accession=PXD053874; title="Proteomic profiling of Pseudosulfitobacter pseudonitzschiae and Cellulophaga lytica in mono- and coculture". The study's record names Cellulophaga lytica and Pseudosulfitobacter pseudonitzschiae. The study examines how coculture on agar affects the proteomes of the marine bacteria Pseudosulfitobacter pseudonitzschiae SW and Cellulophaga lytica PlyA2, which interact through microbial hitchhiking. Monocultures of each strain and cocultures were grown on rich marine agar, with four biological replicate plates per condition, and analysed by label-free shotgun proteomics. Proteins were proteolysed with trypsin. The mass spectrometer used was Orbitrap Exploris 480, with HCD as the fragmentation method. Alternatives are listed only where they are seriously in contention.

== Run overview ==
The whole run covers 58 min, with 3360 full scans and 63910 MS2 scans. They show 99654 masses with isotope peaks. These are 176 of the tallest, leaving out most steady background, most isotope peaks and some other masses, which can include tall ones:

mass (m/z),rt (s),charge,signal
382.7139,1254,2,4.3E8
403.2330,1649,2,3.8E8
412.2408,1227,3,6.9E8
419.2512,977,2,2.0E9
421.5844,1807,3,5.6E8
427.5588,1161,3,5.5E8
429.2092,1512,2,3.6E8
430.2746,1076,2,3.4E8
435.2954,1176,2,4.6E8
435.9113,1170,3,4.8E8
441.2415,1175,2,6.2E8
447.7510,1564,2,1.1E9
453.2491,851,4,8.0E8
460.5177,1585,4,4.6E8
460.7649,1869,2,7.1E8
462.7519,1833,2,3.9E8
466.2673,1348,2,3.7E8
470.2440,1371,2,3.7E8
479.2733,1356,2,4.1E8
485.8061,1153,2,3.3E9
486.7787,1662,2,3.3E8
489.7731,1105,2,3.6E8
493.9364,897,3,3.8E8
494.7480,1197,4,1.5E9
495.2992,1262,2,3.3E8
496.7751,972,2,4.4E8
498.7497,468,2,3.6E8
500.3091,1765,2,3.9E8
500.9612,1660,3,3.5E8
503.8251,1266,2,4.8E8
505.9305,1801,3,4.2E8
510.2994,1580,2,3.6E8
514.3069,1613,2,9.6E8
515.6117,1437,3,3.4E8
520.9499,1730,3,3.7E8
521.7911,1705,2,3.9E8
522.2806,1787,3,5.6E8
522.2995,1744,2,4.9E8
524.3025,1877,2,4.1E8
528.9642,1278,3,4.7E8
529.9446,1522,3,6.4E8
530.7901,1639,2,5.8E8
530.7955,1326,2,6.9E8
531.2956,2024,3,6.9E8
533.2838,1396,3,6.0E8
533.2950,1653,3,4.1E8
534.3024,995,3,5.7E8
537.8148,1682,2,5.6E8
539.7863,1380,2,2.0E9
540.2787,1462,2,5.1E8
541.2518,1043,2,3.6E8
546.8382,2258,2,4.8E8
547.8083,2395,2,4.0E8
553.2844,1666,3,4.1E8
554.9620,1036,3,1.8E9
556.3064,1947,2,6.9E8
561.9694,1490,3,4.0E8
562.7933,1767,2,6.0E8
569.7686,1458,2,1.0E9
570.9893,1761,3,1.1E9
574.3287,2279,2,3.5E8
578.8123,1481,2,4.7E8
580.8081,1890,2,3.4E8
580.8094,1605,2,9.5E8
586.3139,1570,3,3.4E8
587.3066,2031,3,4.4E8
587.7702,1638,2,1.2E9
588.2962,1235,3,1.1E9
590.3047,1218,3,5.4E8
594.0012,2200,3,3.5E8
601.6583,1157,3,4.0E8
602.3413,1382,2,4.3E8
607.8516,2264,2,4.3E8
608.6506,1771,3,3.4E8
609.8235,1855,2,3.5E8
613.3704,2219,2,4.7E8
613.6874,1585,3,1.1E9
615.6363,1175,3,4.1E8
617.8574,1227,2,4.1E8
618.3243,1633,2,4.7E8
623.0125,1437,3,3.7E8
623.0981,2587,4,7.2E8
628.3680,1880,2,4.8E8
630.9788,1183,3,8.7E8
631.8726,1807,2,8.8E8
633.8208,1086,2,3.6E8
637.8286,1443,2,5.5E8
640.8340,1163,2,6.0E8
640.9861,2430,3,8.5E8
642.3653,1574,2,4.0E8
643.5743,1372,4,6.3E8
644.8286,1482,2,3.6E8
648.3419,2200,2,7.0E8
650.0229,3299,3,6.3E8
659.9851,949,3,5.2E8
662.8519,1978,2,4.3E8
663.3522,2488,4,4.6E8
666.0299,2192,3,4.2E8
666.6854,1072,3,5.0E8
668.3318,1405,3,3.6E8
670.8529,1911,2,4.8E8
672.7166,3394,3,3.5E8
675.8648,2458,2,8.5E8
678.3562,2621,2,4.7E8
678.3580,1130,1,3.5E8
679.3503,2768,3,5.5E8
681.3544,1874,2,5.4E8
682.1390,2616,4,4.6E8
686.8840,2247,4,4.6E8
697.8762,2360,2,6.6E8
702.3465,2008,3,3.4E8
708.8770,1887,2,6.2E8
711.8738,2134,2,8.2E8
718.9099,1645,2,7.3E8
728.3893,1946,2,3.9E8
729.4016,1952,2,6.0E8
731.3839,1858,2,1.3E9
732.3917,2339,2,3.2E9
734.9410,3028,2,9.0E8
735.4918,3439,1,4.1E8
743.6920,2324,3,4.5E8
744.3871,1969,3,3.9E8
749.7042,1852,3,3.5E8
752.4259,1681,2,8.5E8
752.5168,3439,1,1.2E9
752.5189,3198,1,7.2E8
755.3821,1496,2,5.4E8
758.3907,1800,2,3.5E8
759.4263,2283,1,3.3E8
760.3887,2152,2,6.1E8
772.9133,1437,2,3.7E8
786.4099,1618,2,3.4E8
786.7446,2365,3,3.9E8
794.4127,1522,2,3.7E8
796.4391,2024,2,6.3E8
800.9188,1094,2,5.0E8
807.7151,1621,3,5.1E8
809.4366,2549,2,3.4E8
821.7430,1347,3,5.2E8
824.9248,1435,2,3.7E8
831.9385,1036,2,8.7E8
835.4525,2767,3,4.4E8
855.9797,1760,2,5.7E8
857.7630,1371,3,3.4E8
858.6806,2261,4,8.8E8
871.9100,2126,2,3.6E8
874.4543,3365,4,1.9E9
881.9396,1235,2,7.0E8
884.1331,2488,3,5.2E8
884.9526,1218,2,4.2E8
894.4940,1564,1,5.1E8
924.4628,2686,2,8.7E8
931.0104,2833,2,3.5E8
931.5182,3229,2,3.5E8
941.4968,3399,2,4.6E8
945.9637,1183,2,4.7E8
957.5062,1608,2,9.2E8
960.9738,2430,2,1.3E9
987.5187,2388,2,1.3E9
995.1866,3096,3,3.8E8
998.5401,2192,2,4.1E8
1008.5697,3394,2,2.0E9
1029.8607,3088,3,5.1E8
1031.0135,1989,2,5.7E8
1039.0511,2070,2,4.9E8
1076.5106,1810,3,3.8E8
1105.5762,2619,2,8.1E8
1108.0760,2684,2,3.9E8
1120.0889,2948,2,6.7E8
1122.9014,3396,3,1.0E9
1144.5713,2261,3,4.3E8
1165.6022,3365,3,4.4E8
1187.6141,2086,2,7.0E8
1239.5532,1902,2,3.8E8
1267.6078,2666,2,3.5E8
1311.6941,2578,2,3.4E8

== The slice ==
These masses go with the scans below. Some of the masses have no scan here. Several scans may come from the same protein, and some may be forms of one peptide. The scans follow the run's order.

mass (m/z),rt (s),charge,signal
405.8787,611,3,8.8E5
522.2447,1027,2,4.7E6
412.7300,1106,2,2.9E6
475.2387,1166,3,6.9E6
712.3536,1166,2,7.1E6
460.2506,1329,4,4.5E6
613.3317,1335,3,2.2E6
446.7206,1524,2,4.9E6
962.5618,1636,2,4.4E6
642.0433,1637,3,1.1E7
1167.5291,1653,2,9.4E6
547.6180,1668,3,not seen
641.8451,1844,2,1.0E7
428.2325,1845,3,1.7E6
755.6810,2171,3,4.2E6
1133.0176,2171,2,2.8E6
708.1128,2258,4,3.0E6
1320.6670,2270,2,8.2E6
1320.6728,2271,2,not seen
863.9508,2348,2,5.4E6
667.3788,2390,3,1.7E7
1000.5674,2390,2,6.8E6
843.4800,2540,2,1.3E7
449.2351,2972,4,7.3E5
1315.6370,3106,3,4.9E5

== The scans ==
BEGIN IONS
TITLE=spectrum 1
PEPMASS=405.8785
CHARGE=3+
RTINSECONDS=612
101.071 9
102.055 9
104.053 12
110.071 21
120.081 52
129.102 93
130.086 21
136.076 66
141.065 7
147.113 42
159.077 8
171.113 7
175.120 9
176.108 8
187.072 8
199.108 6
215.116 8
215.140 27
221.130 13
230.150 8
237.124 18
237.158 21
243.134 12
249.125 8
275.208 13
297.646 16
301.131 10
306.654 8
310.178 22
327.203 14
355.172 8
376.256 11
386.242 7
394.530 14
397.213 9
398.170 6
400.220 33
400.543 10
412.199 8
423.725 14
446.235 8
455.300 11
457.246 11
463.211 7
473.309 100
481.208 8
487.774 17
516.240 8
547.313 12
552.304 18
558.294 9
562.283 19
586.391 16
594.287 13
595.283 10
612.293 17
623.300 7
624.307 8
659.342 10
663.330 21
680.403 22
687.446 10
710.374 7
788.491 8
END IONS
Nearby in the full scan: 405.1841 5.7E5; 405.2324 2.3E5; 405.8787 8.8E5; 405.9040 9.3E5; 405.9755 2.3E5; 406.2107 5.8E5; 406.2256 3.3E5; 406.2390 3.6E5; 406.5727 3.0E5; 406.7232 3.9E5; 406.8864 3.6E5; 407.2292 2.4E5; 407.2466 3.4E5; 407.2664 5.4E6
Best match: KYHQTTFYK
Chance of being right: 0.99
Source protein: Deoxyribodipyrimidine photolyase-related protein (Celly_0725, F0RBU1)
Matched peaks: 101.071 (immonium Q); 110.071 (immonium H); 120.081 (immonium F); 129.102 (y1-H2O+); 130.086 (y1-NH3+); 136.076 (immonium Y); 147.113 (y1+); 215.116 (b3++); 310.178 (y2+); 412.199 (b3-NH3+); 457.246 (y3+); 558.294 (y4+); 659.342 (y5+)

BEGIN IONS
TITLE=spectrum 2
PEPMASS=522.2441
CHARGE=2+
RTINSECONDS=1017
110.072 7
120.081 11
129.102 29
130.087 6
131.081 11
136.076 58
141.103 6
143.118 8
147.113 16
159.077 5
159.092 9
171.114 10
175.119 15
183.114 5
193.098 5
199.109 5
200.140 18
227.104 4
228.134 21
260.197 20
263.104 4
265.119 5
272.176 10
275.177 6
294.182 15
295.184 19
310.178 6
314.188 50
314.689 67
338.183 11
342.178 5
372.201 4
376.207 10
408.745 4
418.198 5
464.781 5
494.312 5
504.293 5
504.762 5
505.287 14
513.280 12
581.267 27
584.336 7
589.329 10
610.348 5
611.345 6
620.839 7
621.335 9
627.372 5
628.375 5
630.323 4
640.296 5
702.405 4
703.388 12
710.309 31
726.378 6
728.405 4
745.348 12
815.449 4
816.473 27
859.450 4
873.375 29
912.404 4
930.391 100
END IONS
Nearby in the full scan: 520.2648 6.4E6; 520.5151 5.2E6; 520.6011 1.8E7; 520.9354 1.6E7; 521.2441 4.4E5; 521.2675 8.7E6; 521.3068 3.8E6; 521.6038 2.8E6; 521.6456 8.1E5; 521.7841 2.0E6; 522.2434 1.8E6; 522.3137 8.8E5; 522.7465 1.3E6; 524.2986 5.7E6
Best match: IGYENEYR
Chance of being right: 0.99
Source protein: TonB-dependent receptor (Celly_2708, F0RAG2)
Matched peaks: 136.076 (immonium Y); 143.118 (a2+); 171.114 (b2+); 175.119 (y1+); 338.183 (y2+); 581.267 (y4+); 710.309 (y5+); 873.375 (y6+); 930.391 (y7+)

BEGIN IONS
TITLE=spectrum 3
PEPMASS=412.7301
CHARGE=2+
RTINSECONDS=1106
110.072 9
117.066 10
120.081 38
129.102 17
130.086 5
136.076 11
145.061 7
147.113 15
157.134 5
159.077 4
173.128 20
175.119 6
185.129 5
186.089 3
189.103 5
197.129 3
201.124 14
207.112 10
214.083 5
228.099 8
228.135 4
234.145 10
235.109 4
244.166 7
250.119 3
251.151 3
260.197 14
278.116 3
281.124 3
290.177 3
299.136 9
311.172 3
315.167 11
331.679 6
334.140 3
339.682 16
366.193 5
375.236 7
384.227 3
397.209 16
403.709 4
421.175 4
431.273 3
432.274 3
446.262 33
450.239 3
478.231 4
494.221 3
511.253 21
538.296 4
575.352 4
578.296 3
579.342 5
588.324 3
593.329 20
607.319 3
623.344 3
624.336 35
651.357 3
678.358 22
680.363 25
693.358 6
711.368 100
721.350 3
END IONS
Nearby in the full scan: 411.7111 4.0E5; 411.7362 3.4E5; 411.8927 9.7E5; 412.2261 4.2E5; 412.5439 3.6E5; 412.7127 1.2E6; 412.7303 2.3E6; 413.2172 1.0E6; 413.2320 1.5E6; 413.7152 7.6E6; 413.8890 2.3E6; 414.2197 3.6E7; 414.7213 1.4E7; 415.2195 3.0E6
Best match: ISLNYSK
Chance of being right: 0.99
Source protein: TonB-dependent receptor (Celly_2708, F0RAG2)
Matched peaks: 129.102 (y1-H2O+); 130.086 (y1-NH3+); 136.076 (immonium Y); 147.113 (y1+); 173.128 (a2+); 201.124 (b2+); 228.135 (int. LN); 234.145 (y2+); 250.119 (int. NY-CO); 278.116 (int. NY); 315.167 (int. SLN); 397.209 (y3+); 478.231 (int. SLNY); 494.221 (y4-NH3+); 511.253 (y4+); 624.336 (y5+); 693.358 (y6-H2O+); 711.368 (y6+)

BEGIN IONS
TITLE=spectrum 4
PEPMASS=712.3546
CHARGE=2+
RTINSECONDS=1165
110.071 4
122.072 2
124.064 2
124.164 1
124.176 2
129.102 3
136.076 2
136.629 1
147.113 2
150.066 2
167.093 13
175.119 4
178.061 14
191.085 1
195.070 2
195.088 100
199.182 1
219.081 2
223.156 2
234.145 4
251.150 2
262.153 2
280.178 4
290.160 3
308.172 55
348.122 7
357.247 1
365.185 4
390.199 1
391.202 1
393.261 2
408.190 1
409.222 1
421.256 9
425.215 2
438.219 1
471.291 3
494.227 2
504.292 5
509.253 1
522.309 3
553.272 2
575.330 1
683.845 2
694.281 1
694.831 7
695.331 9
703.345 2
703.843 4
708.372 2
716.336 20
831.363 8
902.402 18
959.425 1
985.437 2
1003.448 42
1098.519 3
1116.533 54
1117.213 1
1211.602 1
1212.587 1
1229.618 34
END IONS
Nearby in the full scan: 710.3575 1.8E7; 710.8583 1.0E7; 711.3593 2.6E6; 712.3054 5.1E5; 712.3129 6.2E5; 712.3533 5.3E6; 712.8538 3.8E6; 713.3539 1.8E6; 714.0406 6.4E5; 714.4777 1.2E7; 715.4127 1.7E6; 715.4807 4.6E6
Best match: GHILTADYQYSR
Chance of being right: 0.99
Source protein: TonB-dependent receptor (Celly_2708, F0RAG2)
Matched peaks: 110.071 (immonium H); 136.076 (immonium Y); 167.093 (a2+); 175.119 (y1+); 195.088 (b2+); 223.156 (int. HI-CO); 251.150 (int. HI); 262.153 (y2+); 280.178 (a3+); 290.160 (b3-H2O+); 308.172 (b3+); 393.261 (a4+); 408.190 (y3-NH3+); 421.256 (b4+); 425.215 (y3+); 504.292 (b5-H2O+); 522.309 (b5+); 553.272 (y4+); 575.330 (b6-H2O+); 683.845 (y11++); 703.345 (parent-H2O++); 703.843 (parent-NH3++); 708.372 (b7+); 716.336 (y5+); 831.363 (y6+); 902.402 (y7+); 985.437 (y8-H2O+); 1003.448 (y8+); 1098.519 (y9-H2O+); 1116.533 (y9+); 1211.602 (y10-H2O+); 1212.587 (y10-NH3+); 1229.618 (y10+)

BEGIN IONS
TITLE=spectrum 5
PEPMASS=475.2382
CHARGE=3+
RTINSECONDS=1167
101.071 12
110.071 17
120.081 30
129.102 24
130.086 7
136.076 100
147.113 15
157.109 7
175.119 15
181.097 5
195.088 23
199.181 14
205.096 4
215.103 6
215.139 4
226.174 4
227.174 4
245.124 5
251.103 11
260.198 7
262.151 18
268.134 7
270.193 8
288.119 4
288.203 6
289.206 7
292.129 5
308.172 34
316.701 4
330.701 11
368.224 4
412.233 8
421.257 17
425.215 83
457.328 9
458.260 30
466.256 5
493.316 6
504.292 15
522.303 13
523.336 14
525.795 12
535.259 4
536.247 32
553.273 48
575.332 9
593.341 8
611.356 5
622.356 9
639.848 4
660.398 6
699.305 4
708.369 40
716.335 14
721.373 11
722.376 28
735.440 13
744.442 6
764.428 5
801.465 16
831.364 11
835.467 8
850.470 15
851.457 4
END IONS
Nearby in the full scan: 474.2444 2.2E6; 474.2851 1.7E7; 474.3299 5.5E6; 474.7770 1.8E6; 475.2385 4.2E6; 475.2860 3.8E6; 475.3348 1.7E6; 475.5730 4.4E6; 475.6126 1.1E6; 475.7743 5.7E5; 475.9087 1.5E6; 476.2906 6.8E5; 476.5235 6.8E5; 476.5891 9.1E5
Same neutral mass as scan 4, in a different charge state and at about the same time. Shared peaks include that scan's b5+, b7+, y1+, y2+, y3+, y4+, y5+ and y6+.
Best match: GHILTADYQYSR
Chance of being right: 0.99
Source protein: TonB-dependent receptor (Celly_2708, F0RAG2)
Matched peaks: 101.071 (immonium Q); 110.071 (immonium H); 136.076 (immonium Y); 157.109 (y1-H2O+); 175.119 (y1+); 195.088 (b2+); 199.181 (int. IL-CO); 215.139 (int. LT); 227.174 (int. IL); 245.124 (y2-NH3+); 251.103 (int. YS); 262.151 (y2+); 268.134 (y4-H2O++); 288.119 (int. TAD); 292.129 (int. YQ); 308.172 (b3+); 421.257 (b4+); 425.215 (y3+); 504.292 (b5-H2O+); 522.303 (b5+); 535.259 (y4-H2O+); 536.247 (y4-NH3+); 553.273 (y4+); 575.332 (b6-H2O+); 593.341 (b6+); 699.305 (y5-NH3+); 708.369 (b7+); 716.335 (y5+); 831.364 (y6+)

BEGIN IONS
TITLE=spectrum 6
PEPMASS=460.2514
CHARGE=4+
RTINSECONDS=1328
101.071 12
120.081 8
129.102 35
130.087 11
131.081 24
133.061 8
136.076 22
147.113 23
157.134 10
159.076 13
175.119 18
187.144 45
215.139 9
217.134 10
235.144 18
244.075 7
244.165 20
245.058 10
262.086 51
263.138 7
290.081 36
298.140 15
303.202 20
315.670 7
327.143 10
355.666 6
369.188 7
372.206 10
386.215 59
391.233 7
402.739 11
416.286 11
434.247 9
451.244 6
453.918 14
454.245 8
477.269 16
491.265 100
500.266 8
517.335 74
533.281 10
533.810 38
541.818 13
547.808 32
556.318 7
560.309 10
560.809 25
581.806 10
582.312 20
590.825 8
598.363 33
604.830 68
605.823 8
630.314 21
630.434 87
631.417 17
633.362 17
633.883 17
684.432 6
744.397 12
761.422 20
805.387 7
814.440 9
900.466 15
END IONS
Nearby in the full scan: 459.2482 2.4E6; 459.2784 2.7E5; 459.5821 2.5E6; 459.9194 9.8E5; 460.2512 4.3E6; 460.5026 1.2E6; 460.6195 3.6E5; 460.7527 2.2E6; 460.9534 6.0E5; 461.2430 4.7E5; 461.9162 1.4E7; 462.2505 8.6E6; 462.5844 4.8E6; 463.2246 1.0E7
Best match: RIDRPTAGNLNPFPNR
Chance of being right: 0.90
Source protein: TonB-dependent receptor (Celly_2708, F0RAG2)
Matched peaks: 120.081 (immonium F); 175.119 (y1+); 315.670 (y5++); 369.188 (y3-NH3+); 386.215 (y3+); 434.247 (b8++); 491.265 (b9++); 533.281 (y4+); 547.808 (b10++); 604.830 (b11++)

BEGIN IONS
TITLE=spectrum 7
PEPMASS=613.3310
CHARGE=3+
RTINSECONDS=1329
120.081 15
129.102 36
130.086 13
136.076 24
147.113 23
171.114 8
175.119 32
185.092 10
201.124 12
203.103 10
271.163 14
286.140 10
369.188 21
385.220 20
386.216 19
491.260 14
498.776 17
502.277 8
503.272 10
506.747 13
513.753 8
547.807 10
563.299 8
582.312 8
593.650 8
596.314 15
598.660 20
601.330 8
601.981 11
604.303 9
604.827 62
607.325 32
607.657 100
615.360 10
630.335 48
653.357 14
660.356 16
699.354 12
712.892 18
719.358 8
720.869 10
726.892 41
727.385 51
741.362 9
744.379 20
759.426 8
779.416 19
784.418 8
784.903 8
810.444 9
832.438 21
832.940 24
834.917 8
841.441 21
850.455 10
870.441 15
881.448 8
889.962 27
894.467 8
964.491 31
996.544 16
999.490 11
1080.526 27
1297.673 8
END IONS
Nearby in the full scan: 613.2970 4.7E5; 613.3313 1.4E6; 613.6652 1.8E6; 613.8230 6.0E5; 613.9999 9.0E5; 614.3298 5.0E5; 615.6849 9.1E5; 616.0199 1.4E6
Same neutral mass as scan 6, in a different charge state and at about the same time. Shared peaks include that scan's b9++, b10++, b11++, y1+ and y3+.
Best match: RIDRPTAGNLNPFPNR
Chance of being right: 0.99
Source protein: TonB-dependent receptor (Celly_2708, F0RAG2)
Matched peaks: 120.081 (immonium F); 175.119 (y1+); 271.163 (b4++); 369.188 (y3-NH3+); 385.220 (b3+); 386.216 (y3+); 491.260 (b9++); 547.807 (b10++); 596.314 (b11-NH3++); 604.827 (b11++); 607.325 (parent-H2O+++); 607.657 (parent-NH3+++); 630.335 (y5+); 653.357 (b12++); 726.892 (b13++); 727.385 (y13++); 744.379 (y6+); 784.903 (y14++); 832.438 (b15++); 832.940 (y15-NH3++); 841.441 (y15++); 850.455 (b8-NH3+); 964.491 (b9-NH3+); 1297.673 (y12+)

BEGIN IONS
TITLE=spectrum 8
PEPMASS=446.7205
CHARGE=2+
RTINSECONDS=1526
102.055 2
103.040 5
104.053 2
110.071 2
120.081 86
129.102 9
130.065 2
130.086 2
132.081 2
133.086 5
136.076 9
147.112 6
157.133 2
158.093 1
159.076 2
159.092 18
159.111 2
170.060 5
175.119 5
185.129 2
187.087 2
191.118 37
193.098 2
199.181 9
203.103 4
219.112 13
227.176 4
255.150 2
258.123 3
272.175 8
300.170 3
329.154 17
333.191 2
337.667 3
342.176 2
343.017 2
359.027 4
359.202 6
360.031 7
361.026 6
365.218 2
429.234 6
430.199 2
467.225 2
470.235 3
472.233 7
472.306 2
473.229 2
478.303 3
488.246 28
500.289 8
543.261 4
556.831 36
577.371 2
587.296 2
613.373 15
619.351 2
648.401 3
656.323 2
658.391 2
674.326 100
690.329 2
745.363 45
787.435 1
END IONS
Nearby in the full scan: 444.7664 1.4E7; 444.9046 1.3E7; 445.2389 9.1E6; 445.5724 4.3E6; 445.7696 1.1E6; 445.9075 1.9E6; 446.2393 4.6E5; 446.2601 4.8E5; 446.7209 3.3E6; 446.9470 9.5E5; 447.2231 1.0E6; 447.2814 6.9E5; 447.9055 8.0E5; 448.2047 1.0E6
Best match: unassigned

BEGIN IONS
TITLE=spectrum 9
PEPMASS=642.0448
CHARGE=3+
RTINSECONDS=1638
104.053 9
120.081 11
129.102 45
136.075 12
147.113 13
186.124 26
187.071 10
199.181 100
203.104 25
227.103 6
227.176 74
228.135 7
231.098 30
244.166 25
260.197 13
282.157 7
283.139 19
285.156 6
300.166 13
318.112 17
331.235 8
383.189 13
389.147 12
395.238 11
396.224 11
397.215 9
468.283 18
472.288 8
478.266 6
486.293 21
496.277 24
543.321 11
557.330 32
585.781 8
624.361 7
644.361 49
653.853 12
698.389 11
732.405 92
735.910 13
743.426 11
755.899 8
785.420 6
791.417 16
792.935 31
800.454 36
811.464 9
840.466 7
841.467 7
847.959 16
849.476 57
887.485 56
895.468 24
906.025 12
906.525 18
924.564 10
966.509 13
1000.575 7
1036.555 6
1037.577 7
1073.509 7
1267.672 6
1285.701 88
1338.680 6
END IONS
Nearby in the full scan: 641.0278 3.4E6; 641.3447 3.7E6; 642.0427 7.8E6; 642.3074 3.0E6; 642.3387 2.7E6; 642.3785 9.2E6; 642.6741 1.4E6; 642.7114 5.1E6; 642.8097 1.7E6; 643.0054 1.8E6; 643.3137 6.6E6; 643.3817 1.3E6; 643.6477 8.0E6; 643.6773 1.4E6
Best match: ILINGKPSTLSGVSPEALK
Chance of being right: 0.99
Source protein: TonB-dependent receptor (Celly_2708, F0RAG2)
Matched peaks: 129.102 (y1-H2O+); 147.113 (y1+); 186.124 (int. GK); 199.181 (a2+); 227.103 (int. PE); 227.176 (b2+); 228.135 (int. IN); 260.197 (y2+); 285.156 (int. ING); 300.166 (int. NGK); 331.235 (y3+); 557.330 (y5+); 644.361 (y6+); 698.389 (y14-H2O++); 735.910 (y15++); 743.426 (y7+); 792.935 (y16++); 800.454 (y8+); 840.466 (y17-H2O++); 849.476 (y17++); 887.485 (y9+); 906.025 (y18++); 906.525 (y18++ M+1); 1000.575 (y10+); 1285.701 (y13+)

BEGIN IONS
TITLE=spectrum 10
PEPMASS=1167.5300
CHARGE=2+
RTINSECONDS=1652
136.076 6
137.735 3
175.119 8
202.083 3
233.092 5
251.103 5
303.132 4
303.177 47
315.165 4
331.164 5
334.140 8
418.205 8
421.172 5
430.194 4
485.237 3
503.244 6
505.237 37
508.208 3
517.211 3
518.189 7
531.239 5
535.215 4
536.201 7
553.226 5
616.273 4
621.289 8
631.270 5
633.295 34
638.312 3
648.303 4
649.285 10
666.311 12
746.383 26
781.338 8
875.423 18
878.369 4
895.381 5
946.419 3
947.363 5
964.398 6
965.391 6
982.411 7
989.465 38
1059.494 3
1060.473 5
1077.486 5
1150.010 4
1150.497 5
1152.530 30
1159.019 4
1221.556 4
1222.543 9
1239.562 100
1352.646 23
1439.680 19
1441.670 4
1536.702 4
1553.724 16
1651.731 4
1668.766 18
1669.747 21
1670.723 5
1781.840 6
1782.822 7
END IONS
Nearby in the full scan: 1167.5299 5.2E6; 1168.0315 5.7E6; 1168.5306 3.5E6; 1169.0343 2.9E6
Best match: YSTSNLDNSISYNELQSDQR
Chance of being right: 0.99
Source protein: TonB-dependent receptor (Celly_2708, F0RAG2)
Matched peaks: 136.076 (immonium Y); 175.119 (y1+); 202.083 (int. SN); 233.092 (b2-H2O+); 251.103 (b2+); 303.132 (int. TSN); 303.177 (y2+); 315.165 (int. SNL); 334.140 (b3-H2O+); 418.205 (y3+); 421.172 (b4-H2O+); 430.194 (int. SNLD); 485.237 (int. NELQ); 505.237 (y4+); 535.215 (b5-H2O+); 536.201 (b5-NH3+); 553.226 (b5+); 616.273 (y5-NH3+); 633.295 (y5+); 638.312 (a6+); 648.303 (b6-H2O+); 649.285 (b6-NH3+); 666.311 (b6+); 746.383 (y6+); 781.338 (b7+); 875.423 (y7+); 895.381 (b8+); 964.398 (b9-H2O+); 965.391 (b9-NH3+); 982.411 (b9+); 989.465 (y8+); 1077.486 (b10-H2O+); 1152.530 (y9+); 1159.019 (parent-NH3++); 1221.556 (y10-H2O+); 1222.543 (y10-NH3+); 1239.562 (y10+); 1352.646 (y11+); 1439.680 (y12+); 1536.702 (y13-NH3+); 1553.724 (y13+); 1651.731 (y14-NH3+); 1781.840 (y15+)

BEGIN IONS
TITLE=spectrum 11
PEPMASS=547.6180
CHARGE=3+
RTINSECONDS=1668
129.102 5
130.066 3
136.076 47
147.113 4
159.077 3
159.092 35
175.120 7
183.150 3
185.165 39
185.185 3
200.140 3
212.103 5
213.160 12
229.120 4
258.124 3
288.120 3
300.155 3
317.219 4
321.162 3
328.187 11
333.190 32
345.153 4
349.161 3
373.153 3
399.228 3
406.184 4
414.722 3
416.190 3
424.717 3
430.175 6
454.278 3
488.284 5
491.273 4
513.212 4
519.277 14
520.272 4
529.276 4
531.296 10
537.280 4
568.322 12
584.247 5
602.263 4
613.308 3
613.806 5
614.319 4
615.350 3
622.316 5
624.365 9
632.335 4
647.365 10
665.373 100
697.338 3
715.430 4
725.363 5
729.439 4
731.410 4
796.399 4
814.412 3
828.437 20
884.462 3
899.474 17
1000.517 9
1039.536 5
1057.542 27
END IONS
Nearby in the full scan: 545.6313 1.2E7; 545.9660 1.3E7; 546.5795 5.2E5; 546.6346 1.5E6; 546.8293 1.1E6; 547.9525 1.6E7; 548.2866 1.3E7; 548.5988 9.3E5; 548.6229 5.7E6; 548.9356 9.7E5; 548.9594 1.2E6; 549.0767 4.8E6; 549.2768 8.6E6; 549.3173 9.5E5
Best match: no peptide assigned

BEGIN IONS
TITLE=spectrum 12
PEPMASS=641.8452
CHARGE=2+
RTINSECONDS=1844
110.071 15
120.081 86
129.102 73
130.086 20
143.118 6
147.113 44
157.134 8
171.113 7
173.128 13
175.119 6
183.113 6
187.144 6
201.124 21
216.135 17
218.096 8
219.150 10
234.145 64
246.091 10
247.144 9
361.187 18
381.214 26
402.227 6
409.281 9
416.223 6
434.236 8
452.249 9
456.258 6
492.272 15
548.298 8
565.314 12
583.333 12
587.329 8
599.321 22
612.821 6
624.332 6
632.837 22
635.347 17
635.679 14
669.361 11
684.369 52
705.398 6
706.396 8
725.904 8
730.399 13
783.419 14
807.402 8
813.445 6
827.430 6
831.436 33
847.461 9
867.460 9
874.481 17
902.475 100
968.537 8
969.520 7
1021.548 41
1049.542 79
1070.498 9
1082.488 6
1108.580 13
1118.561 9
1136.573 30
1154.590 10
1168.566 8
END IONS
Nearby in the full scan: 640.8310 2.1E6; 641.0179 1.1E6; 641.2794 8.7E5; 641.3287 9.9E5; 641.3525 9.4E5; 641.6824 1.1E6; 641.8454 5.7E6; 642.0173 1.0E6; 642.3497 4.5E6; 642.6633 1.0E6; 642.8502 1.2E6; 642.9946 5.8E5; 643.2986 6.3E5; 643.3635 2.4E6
Best match: ALDRLDFAFSK
Chance of being right: 0.99
Source protein: TonB-dependent receptor (Celly_2708, F0RAG2)
Matched peaks: 120.081 (immonium F); 129.102 (y1-H2O+); 130.086 (y1-NH3+); 147.113 (y1+); 157.134 (a2+); 216.135 (y2-H2O+); 234.145 (y2+); 381.214 (y3+); 416.223 (b7++); 434.236 (y4-H2O+); 452.249 (y4+); 456.258 (b4+); 492.272 (y8++); 599.321 (y5+); 632.837 (parent-H2O++); 684.369 (b6+); 827.430 (y7+); 831.436 (b7+); 874.481 (a8+); 902.475 (b8+); 1021.548 (a9+); 1049.542 (b9+); 1108.580 (a10+); 1118.561 (b10-H2O+); 1136.573 (b10+)

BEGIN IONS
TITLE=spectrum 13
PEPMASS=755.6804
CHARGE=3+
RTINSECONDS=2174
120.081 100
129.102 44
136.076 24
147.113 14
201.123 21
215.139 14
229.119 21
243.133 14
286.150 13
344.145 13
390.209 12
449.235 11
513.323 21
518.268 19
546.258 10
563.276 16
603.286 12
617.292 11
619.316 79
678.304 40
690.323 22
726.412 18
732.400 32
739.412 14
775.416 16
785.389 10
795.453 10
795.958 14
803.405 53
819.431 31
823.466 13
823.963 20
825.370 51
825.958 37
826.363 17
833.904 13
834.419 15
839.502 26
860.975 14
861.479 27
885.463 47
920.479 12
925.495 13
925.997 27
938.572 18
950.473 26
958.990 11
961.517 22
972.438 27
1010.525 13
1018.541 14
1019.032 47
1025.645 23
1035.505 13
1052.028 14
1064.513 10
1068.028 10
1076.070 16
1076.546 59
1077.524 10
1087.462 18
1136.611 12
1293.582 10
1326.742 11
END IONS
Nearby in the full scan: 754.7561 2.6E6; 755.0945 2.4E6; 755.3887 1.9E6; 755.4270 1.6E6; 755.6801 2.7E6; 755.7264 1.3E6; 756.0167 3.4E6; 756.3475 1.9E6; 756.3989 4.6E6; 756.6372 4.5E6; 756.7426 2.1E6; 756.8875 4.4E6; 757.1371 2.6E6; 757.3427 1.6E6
Best match: ERPGYSLFNNDFFDNSNTK
Chance of being right: 0.99
Source protein: TonB-dependent receptor (Celly_2708, F0RAG2)
Matched peaks: 120.081 (immonium F); 129.102 (y1-H2O+); 136.076 (immonium Y); 147.113 (y1+); 286.150 (b2+); 449.235 (y4+); 563.276 (y5+); 603.286 (b5+); 678.304 (y6+); 690.323 (b6+); 785.389 (b7-H2O+); 803.405 (b7+); 825.370 (y7+); 950.473 (b8+); 972.438 (y8+); 1064.513 (b9+); 1087.462 (y9+); 1293.582 (b11+)
Likely also present: KGAILENIVMDDKGAVDFADTSITQNTR [z=4] - 390.209 (y3+); 518.268 (y4+); 619.316 (y5+); 726.412 (b7+); 732.400 (y6+); 819.431 (y7+); 839.502 (b8+); 920.479 (y8+); 1035.505 (y9+)

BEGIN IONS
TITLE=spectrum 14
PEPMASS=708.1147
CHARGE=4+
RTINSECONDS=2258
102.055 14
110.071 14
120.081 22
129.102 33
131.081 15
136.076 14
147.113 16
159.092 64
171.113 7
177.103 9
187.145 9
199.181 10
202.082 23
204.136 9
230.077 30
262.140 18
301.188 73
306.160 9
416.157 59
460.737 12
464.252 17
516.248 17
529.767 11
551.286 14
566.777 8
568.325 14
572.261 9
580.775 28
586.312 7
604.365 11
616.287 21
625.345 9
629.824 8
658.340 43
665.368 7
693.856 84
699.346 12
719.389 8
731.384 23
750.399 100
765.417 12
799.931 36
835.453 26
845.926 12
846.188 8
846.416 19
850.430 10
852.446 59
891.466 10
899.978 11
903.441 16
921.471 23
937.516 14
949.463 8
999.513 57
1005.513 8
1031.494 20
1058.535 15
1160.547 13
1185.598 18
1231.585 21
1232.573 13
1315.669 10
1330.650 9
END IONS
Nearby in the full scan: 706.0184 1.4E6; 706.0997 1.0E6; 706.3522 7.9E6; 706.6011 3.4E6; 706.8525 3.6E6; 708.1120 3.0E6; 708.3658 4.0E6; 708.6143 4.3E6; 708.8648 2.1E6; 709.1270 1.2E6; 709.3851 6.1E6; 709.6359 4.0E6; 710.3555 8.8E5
Best match: not identified

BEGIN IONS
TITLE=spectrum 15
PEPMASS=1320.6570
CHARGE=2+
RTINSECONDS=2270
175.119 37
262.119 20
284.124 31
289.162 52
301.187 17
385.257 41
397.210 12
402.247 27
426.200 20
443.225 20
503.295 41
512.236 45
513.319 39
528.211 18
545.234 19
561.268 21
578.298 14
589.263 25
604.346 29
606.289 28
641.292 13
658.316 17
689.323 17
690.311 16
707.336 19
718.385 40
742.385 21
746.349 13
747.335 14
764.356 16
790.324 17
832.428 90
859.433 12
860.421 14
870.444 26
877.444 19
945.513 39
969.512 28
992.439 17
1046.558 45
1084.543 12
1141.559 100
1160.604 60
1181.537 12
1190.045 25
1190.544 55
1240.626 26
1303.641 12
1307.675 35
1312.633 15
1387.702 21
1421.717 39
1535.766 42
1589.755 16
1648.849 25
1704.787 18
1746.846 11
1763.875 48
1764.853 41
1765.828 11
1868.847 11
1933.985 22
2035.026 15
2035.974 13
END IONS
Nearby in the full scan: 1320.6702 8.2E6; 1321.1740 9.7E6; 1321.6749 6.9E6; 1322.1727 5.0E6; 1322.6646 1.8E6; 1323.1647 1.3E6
Best match: ASGLNYTGIDLNNFNTLNNTTINR
Chance of being right: 0.99
Source protein: TonB-dependent receptor (Celly_2708, F0RAG2)
Matched peaks: 175.119 (y1+); 262.119 (int. NF); 289.162 (y2+); 402.247 (y3+); 426.200 (b5-NH3+); 443.225 (b5+); 503.295 (y4+); 578.298 (a6+); 589.263 (b6-NH3+); 604.346 (y5+); 606.289 (b6+); 689.323 (b7-H2O+); 690.311 (b7-NH3+); 707.336 (b7+); 718.385 (y6+); 746.349 (b8-H2O+); 747.335 (b8-NH3+); 764.356 (b8+); 832.428 (y7+); 859.433 (b9-H2O+); 860.421 (b9-NH3+); 877.444 (b9+); 945.513 (y8+); 1046.558 (y9+); 1160.604 (y10+); 1307.675 (y11+); 1421.717 (y12+); 1535.766 (y13+); 1648.849 (y14+); 1746.846 (y15-NH3+); 1763.875 (y15+); 1933.985 (y17+); 2035.026 (y18+)

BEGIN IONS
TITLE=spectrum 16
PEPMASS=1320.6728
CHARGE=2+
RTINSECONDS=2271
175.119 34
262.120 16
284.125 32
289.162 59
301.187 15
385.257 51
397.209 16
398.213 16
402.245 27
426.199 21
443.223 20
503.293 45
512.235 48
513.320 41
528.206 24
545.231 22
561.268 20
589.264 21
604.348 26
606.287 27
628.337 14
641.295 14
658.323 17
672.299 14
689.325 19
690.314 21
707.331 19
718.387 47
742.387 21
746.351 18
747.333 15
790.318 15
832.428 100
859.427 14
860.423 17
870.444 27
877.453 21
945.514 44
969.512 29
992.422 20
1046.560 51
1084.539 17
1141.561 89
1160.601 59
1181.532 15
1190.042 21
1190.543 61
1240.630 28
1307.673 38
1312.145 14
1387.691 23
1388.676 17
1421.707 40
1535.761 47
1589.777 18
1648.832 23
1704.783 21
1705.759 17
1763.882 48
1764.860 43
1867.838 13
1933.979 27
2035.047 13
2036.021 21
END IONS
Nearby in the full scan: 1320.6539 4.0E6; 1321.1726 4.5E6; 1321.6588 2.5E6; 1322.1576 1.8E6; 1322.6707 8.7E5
Same precursor as scan 15 and at about the same time. The peaks in common include scan 15's y10+, y11+, y12+, y13+, y14+, y15+, y17+ and y18+.
Best match: ASGLNYTGIDLNNFNTLNNTTINR
Chance of being right: 0.90
Source protein: TonB-dependent receptor (Celly_2708, F0RAG2)
Matched peaks: 175.119 (y1+); 262.120 (int. NF); 289.162 (y2+); 402.245 (y3+); 426.199 (b5-NH3+); 443.223 (b5+); 503.293 (y4+); 589.264 (b6-NH3+); 604.348 (y5+); 606.287 (b6+); 689.325 (b7-H2O+); 690.314 (b7-NH3+); 707.331 (b7+); 718.387 (y6+); 746.351 (b8-H2O+); 747.333 (b8-NH3+); 832.428 (y7+); 859.427 (b9-H2O+); 860.423 (b9-NH3+); 877.453 (b9+); 945.514 (y8+); 1046.560 (y9+); 1160.601 (y10+); 1307.673 (y11+); 1312.145 (parent-NH3++); 1421.707 (y12+); 1535.761 (y13+); 1648.832 (y14+); 1763.882 (y15+); 1933.979 (y17+); 2035.047 (y18+)

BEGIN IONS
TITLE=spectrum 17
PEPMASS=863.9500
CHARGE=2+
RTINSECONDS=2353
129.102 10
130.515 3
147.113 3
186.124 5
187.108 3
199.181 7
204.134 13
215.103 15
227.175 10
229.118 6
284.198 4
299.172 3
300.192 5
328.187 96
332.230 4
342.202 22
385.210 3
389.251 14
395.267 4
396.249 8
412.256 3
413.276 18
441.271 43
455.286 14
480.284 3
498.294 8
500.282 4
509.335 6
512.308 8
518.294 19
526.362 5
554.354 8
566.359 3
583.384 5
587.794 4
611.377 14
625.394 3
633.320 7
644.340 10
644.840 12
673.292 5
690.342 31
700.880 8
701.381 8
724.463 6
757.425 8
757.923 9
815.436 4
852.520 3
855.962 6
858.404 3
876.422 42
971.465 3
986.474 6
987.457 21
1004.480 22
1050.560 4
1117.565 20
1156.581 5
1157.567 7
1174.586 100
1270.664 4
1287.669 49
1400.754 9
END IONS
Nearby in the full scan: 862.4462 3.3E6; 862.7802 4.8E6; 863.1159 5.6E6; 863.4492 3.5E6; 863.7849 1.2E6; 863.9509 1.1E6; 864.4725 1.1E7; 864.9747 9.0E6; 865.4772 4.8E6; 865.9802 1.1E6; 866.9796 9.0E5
Best match: no confident match

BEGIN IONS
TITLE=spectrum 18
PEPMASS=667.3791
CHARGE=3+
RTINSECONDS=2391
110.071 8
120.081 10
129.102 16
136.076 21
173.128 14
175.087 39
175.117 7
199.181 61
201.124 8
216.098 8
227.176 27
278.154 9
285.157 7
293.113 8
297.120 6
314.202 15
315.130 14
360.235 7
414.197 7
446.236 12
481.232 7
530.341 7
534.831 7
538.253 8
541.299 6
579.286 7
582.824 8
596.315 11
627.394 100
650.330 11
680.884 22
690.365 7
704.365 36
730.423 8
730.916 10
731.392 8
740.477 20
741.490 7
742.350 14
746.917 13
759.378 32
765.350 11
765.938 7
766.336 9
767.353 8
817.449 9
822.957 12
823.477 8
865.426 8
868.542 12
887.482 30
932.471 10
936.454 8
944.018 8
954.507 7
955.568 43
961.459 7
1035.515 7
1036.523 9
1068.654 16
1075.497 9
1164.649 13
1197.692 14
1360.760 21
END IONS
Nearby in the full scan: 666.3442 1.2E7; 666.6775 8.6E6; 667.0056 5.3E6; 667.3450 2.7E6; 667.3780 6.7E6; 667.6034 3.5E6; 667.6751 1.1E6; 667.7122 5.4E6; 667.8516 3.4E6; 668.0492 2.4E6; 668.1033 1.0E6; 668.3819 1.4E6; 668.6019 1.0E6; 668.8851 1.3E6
Best match: LLENAVYEISQLPGIGKR
Chance of being right: 0.99
Source protein: Recombination protein RecR (recR, F0R9Z4)
Matched peaks: 136.076 (immonium Y); 173.128 (int. IS-CO); 175.117 (y1+); 199.181 (a2+); 201.124 (int. IS); 216.098 (int. SQ); 227.176 (b2+); 285.157 (int. NAV); 293.113 (int. YE); 297.120 (int. ENA-H2O); 314.202 (y6++); 315.130 (int. ENA); 360.235 (y3+); 414.197 (int. ENAV); 530.341 (y5+); 534.831 (y10++); 541.299 (b5+); 627.394 (y6+); 680.884 (y12++); 730.423 (y13++); 740.477 (y7+); 765.938 (y14++); 822.957 (y15++); 868.542 (y8+); 887.482 (y16++); 932.471 (b8+); 944.018 (y17++); 955.568 (y9+); 1068.654 (y10+); 1197.692 (y11+); 1360.760 (y12+)

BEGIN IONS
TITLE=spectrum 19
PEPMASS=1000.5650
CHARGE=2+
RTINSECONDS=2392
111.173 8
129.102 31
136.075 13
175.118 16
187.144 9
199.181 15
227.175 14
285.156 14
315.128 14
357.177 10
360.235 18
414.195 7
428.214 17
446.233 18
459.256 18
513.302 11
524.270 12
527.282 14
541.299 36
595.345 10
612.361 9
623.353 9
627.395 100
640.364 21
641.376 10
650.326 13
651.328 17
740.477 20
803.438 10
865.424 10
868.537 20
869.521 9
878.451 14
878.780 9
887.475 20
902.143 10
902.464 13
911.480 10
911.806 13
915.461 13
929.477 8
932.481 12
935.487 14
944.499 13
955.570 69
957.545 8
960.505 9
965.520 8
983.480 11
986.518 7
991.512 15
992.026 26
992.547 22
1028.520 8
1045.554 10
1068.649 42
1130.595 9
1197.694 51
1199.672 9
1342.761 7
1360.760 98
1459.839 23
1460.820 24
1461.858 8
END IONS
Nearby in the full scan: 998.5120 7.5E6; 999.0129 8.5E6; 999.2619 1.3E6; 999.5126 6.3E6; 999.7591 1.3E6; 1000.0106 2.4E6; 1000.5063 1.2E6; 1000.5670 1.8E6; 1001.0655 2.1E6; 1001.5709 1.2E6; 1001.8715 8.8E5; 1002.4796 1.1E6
Same neutral mass as scan 18, in a different charge state and at about the same time. Recurring here: that scan's y6+, y7+, y8+, y9+, y10+, y11+, y12+ and y16++.
Best match: LLENAVYEISQLPGIGKR
Chance of being right: 0.99
Source protein: Recombination protein RecR (recR, F0R9Z4)
Matched peaks: 136.075 (immonium Y); 175.118 (y1+); 199.181 (a2+); 227.175 (b2+); 285.156 (int. NAV); 315.128 (int. ENA); 357.177 (int. LEN); 360.235 (y3+); 414.195 (int. ENAV); 428.214 (int. LENA); 513.302 (a5+); 524.270 (b5-NH3+); 541.299 (b5+); 627.395 (y6+); 640.364 (b6+); 740.477 (y7+); 803.438 (b7+); 868.537 (y8+); 887.475 (y16++); 932.481 (b8+); 955.570 (y9+); 1028.520 (b9-NH3+); 1045.554 (b9+); 1068.649 (y10+); 1197.694 (y11+); 1342.761 (y12-H2O+); 1360.760 (y12+); 1459.839 (y13+)

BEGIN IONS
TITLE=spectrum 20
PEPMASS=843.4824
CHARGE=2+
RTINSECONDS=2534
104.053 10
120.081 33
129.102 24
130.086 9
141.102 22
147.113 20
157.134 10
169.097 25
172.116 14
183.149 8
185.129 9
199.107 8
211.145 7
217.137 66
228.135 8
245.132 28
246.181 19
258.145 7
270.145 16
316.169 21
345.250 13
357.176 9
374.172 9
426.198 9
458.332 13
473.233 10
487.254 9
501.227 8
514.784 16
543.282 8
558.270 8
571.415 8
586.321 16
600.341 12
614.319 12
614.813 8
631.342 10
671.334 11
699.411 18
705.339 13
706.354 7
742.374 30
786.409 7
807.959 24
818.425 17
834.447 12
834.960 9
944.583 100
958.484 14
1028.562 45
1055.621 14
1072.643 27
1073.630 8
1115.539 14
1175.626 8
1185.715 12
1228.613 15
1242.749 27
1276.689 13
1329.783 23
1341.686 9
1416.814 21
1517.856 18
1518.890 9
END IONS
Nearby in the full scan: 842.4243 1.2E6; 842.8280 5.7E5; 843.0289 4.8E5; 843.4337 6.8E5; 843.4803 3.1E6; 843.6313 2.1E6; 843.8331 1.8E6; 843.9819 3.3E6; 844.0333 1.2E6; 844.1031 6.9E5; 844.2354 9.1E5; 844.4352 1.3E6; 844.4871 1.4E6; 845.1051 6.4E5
Best match: unidentified
Part of the spectrum fits: MIALSVDGAASHNEWIKDINEVQNTTVTFPIIADEDKK [z=5] - 147.113 (y1+); 245.132 (b2+); 316.169 (b3+); 705.339 (y6+); 818.425 (y7+); 1028.562 (y9+); 1175.626 (y10+)

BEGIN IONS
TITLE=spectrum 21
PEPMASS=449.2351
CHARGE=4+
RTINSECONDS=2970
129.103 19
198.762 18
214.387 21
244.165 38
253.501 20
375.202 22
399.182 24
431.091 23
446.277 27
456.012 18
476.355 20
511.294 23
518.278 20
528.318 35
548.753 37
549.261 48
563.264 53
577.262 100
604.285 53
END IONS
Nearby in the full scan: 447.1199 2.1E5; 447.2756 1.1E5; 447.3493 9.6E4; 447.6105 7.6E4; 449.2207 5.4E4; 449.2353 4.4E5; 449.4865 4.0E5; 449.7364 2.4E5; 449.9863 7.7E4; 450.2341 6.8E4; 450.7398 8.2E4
Best match: unassigned

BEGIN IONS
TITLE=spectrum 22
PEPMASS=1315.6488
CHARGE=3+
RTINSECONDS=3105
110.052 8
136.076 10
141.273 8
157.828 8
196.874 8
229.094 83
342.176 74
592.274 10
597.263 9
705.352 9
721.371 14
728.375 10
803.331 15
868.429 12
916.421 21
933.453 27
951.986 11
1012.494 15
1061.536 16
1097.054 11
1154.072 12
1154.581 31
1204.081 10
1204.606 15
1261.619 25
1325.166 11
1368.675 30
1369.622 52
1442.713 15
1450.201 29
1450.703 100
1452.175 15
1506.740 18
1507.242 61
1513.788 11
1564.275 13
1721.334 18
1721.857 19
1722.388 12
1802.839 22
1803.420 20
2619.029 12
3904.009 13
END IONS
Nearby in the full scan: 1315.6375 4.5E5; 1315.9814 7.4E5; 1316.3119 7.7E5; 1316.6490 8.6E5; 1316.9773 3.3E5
Best match: NNIYSNNLIYSQDVNAGYLQFAQGFNKFSASLGMR
Chance of being right: 0.90
Source protein: TonB-dependent receptor (Celly_2708, F0RAG2)
Matched peaks: 136.076 (immonium Y); 229.094 (b2+); 342.176 (b3+); 592.274 (b5+); 721.371 (y7+); 803.331 (b7-NH3+); 868.429 (y8+); 916.421 (b8-NH3+); 933.453 (b8+); 1061.536 (y19++); 1097.054 (y20++); 1154.072 (y21++); 1154.581 (y21++ M+1); 1325.166 (y24++); 1368.675 (y25++); 1442.713 (y13+); 1450.201 (y26++); 1506.740 (y27++); 1507.242 (y27++ M+1)

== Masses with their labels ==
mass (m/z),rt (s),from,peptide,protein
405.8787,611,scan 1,KYHQTTFYK,Deoxyribodipyrimidine photolyase-related protein (F0RBU1)
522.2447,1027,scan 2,IGYENEYR,TonB-dependent receptor (F0RAG2)
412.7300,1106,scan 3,ISLNYSK,TonB-dependent receptor (F0RAG2)
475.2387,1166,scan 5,GHILTADYQYSR,TonB-dependent receptor (F0RAG2)
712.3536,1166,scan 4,GHILTADYQYSR,TonB-dependent receptor (F0RAG2)
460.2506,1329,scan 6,RIDRPTAGNLNPFPNR,TonB-dependent receptor (F0RAG2)
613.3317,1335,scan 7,RIDRPTAGNLNPFPNR,TonB-dependent receptor (F0RAG2)
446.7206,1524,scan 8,no label,-
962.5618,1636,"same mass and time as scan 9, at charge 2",ILINGKPSTLSGVSPEALK,TonB-dependent receptor (F0RAG2)
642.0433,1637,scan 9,ILINGKPSTLSGVSPEALK,TonB-dependent receptor (F0RAG2)
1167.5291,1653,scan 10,YSTSNLDNSISYNELQSDQR,TonB-dependent receptor (F0RAG2)
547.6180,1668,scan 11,no label,-
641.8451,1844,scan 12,ALDRLDFAFSK,TonB-dependent receptor (F0RAG2)
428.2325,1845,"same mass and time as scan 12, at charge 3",ALDRLDFAFSK,TonB-dependent receptor (F0RAG2)
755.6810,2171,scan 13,ERPGYSLFNNDFFDNSNTK,TonB-dependent receptor (F0RAG2)
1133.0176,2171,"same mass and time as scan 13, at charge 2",ERPGYSLFNNDFFDNSNTK,TonB-dependent receptor (F0RAG2)
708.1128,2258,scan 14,no label,-
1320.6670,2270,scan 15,ASGLNYTGIDLNNFNTLNNTTINR,TonB-dependent receptor (F0RAG2)
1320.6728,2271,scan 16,ASGLNYTGIDLNNFNTLNNTTINR,TonB-dependent receptor (F0RAG2)
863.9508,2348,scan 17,no label,-
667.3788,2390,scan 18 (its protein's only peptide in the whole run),LLENAVYEISQLPGIGKR,recR (rests on one peptide)
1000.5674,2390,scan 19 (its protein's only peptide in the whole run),LLENAVYEISQLPGIGKR,recR (rests on one peptide)
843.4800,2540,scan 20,no label,-
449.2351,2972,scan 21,no label,-
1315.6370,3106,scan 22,NNIYSNNLIYSQDVNAGYLQFAQGFNKFSASLGMR,TonB-dependent receptor (F0RAG2)

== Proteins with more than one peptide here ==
- Scans 2, 3, 4, 5, 6, 7, 9, 10, 12, 13, 15, 16 and 22: 10 peptides of TonB-dependent receptor (Celly_2708, F0RAG2). These scans cover residues 180-198, 278-304, 338-361, 388-399, 479-513, 553-575, 747-757 and 780-799 of its 810 residues.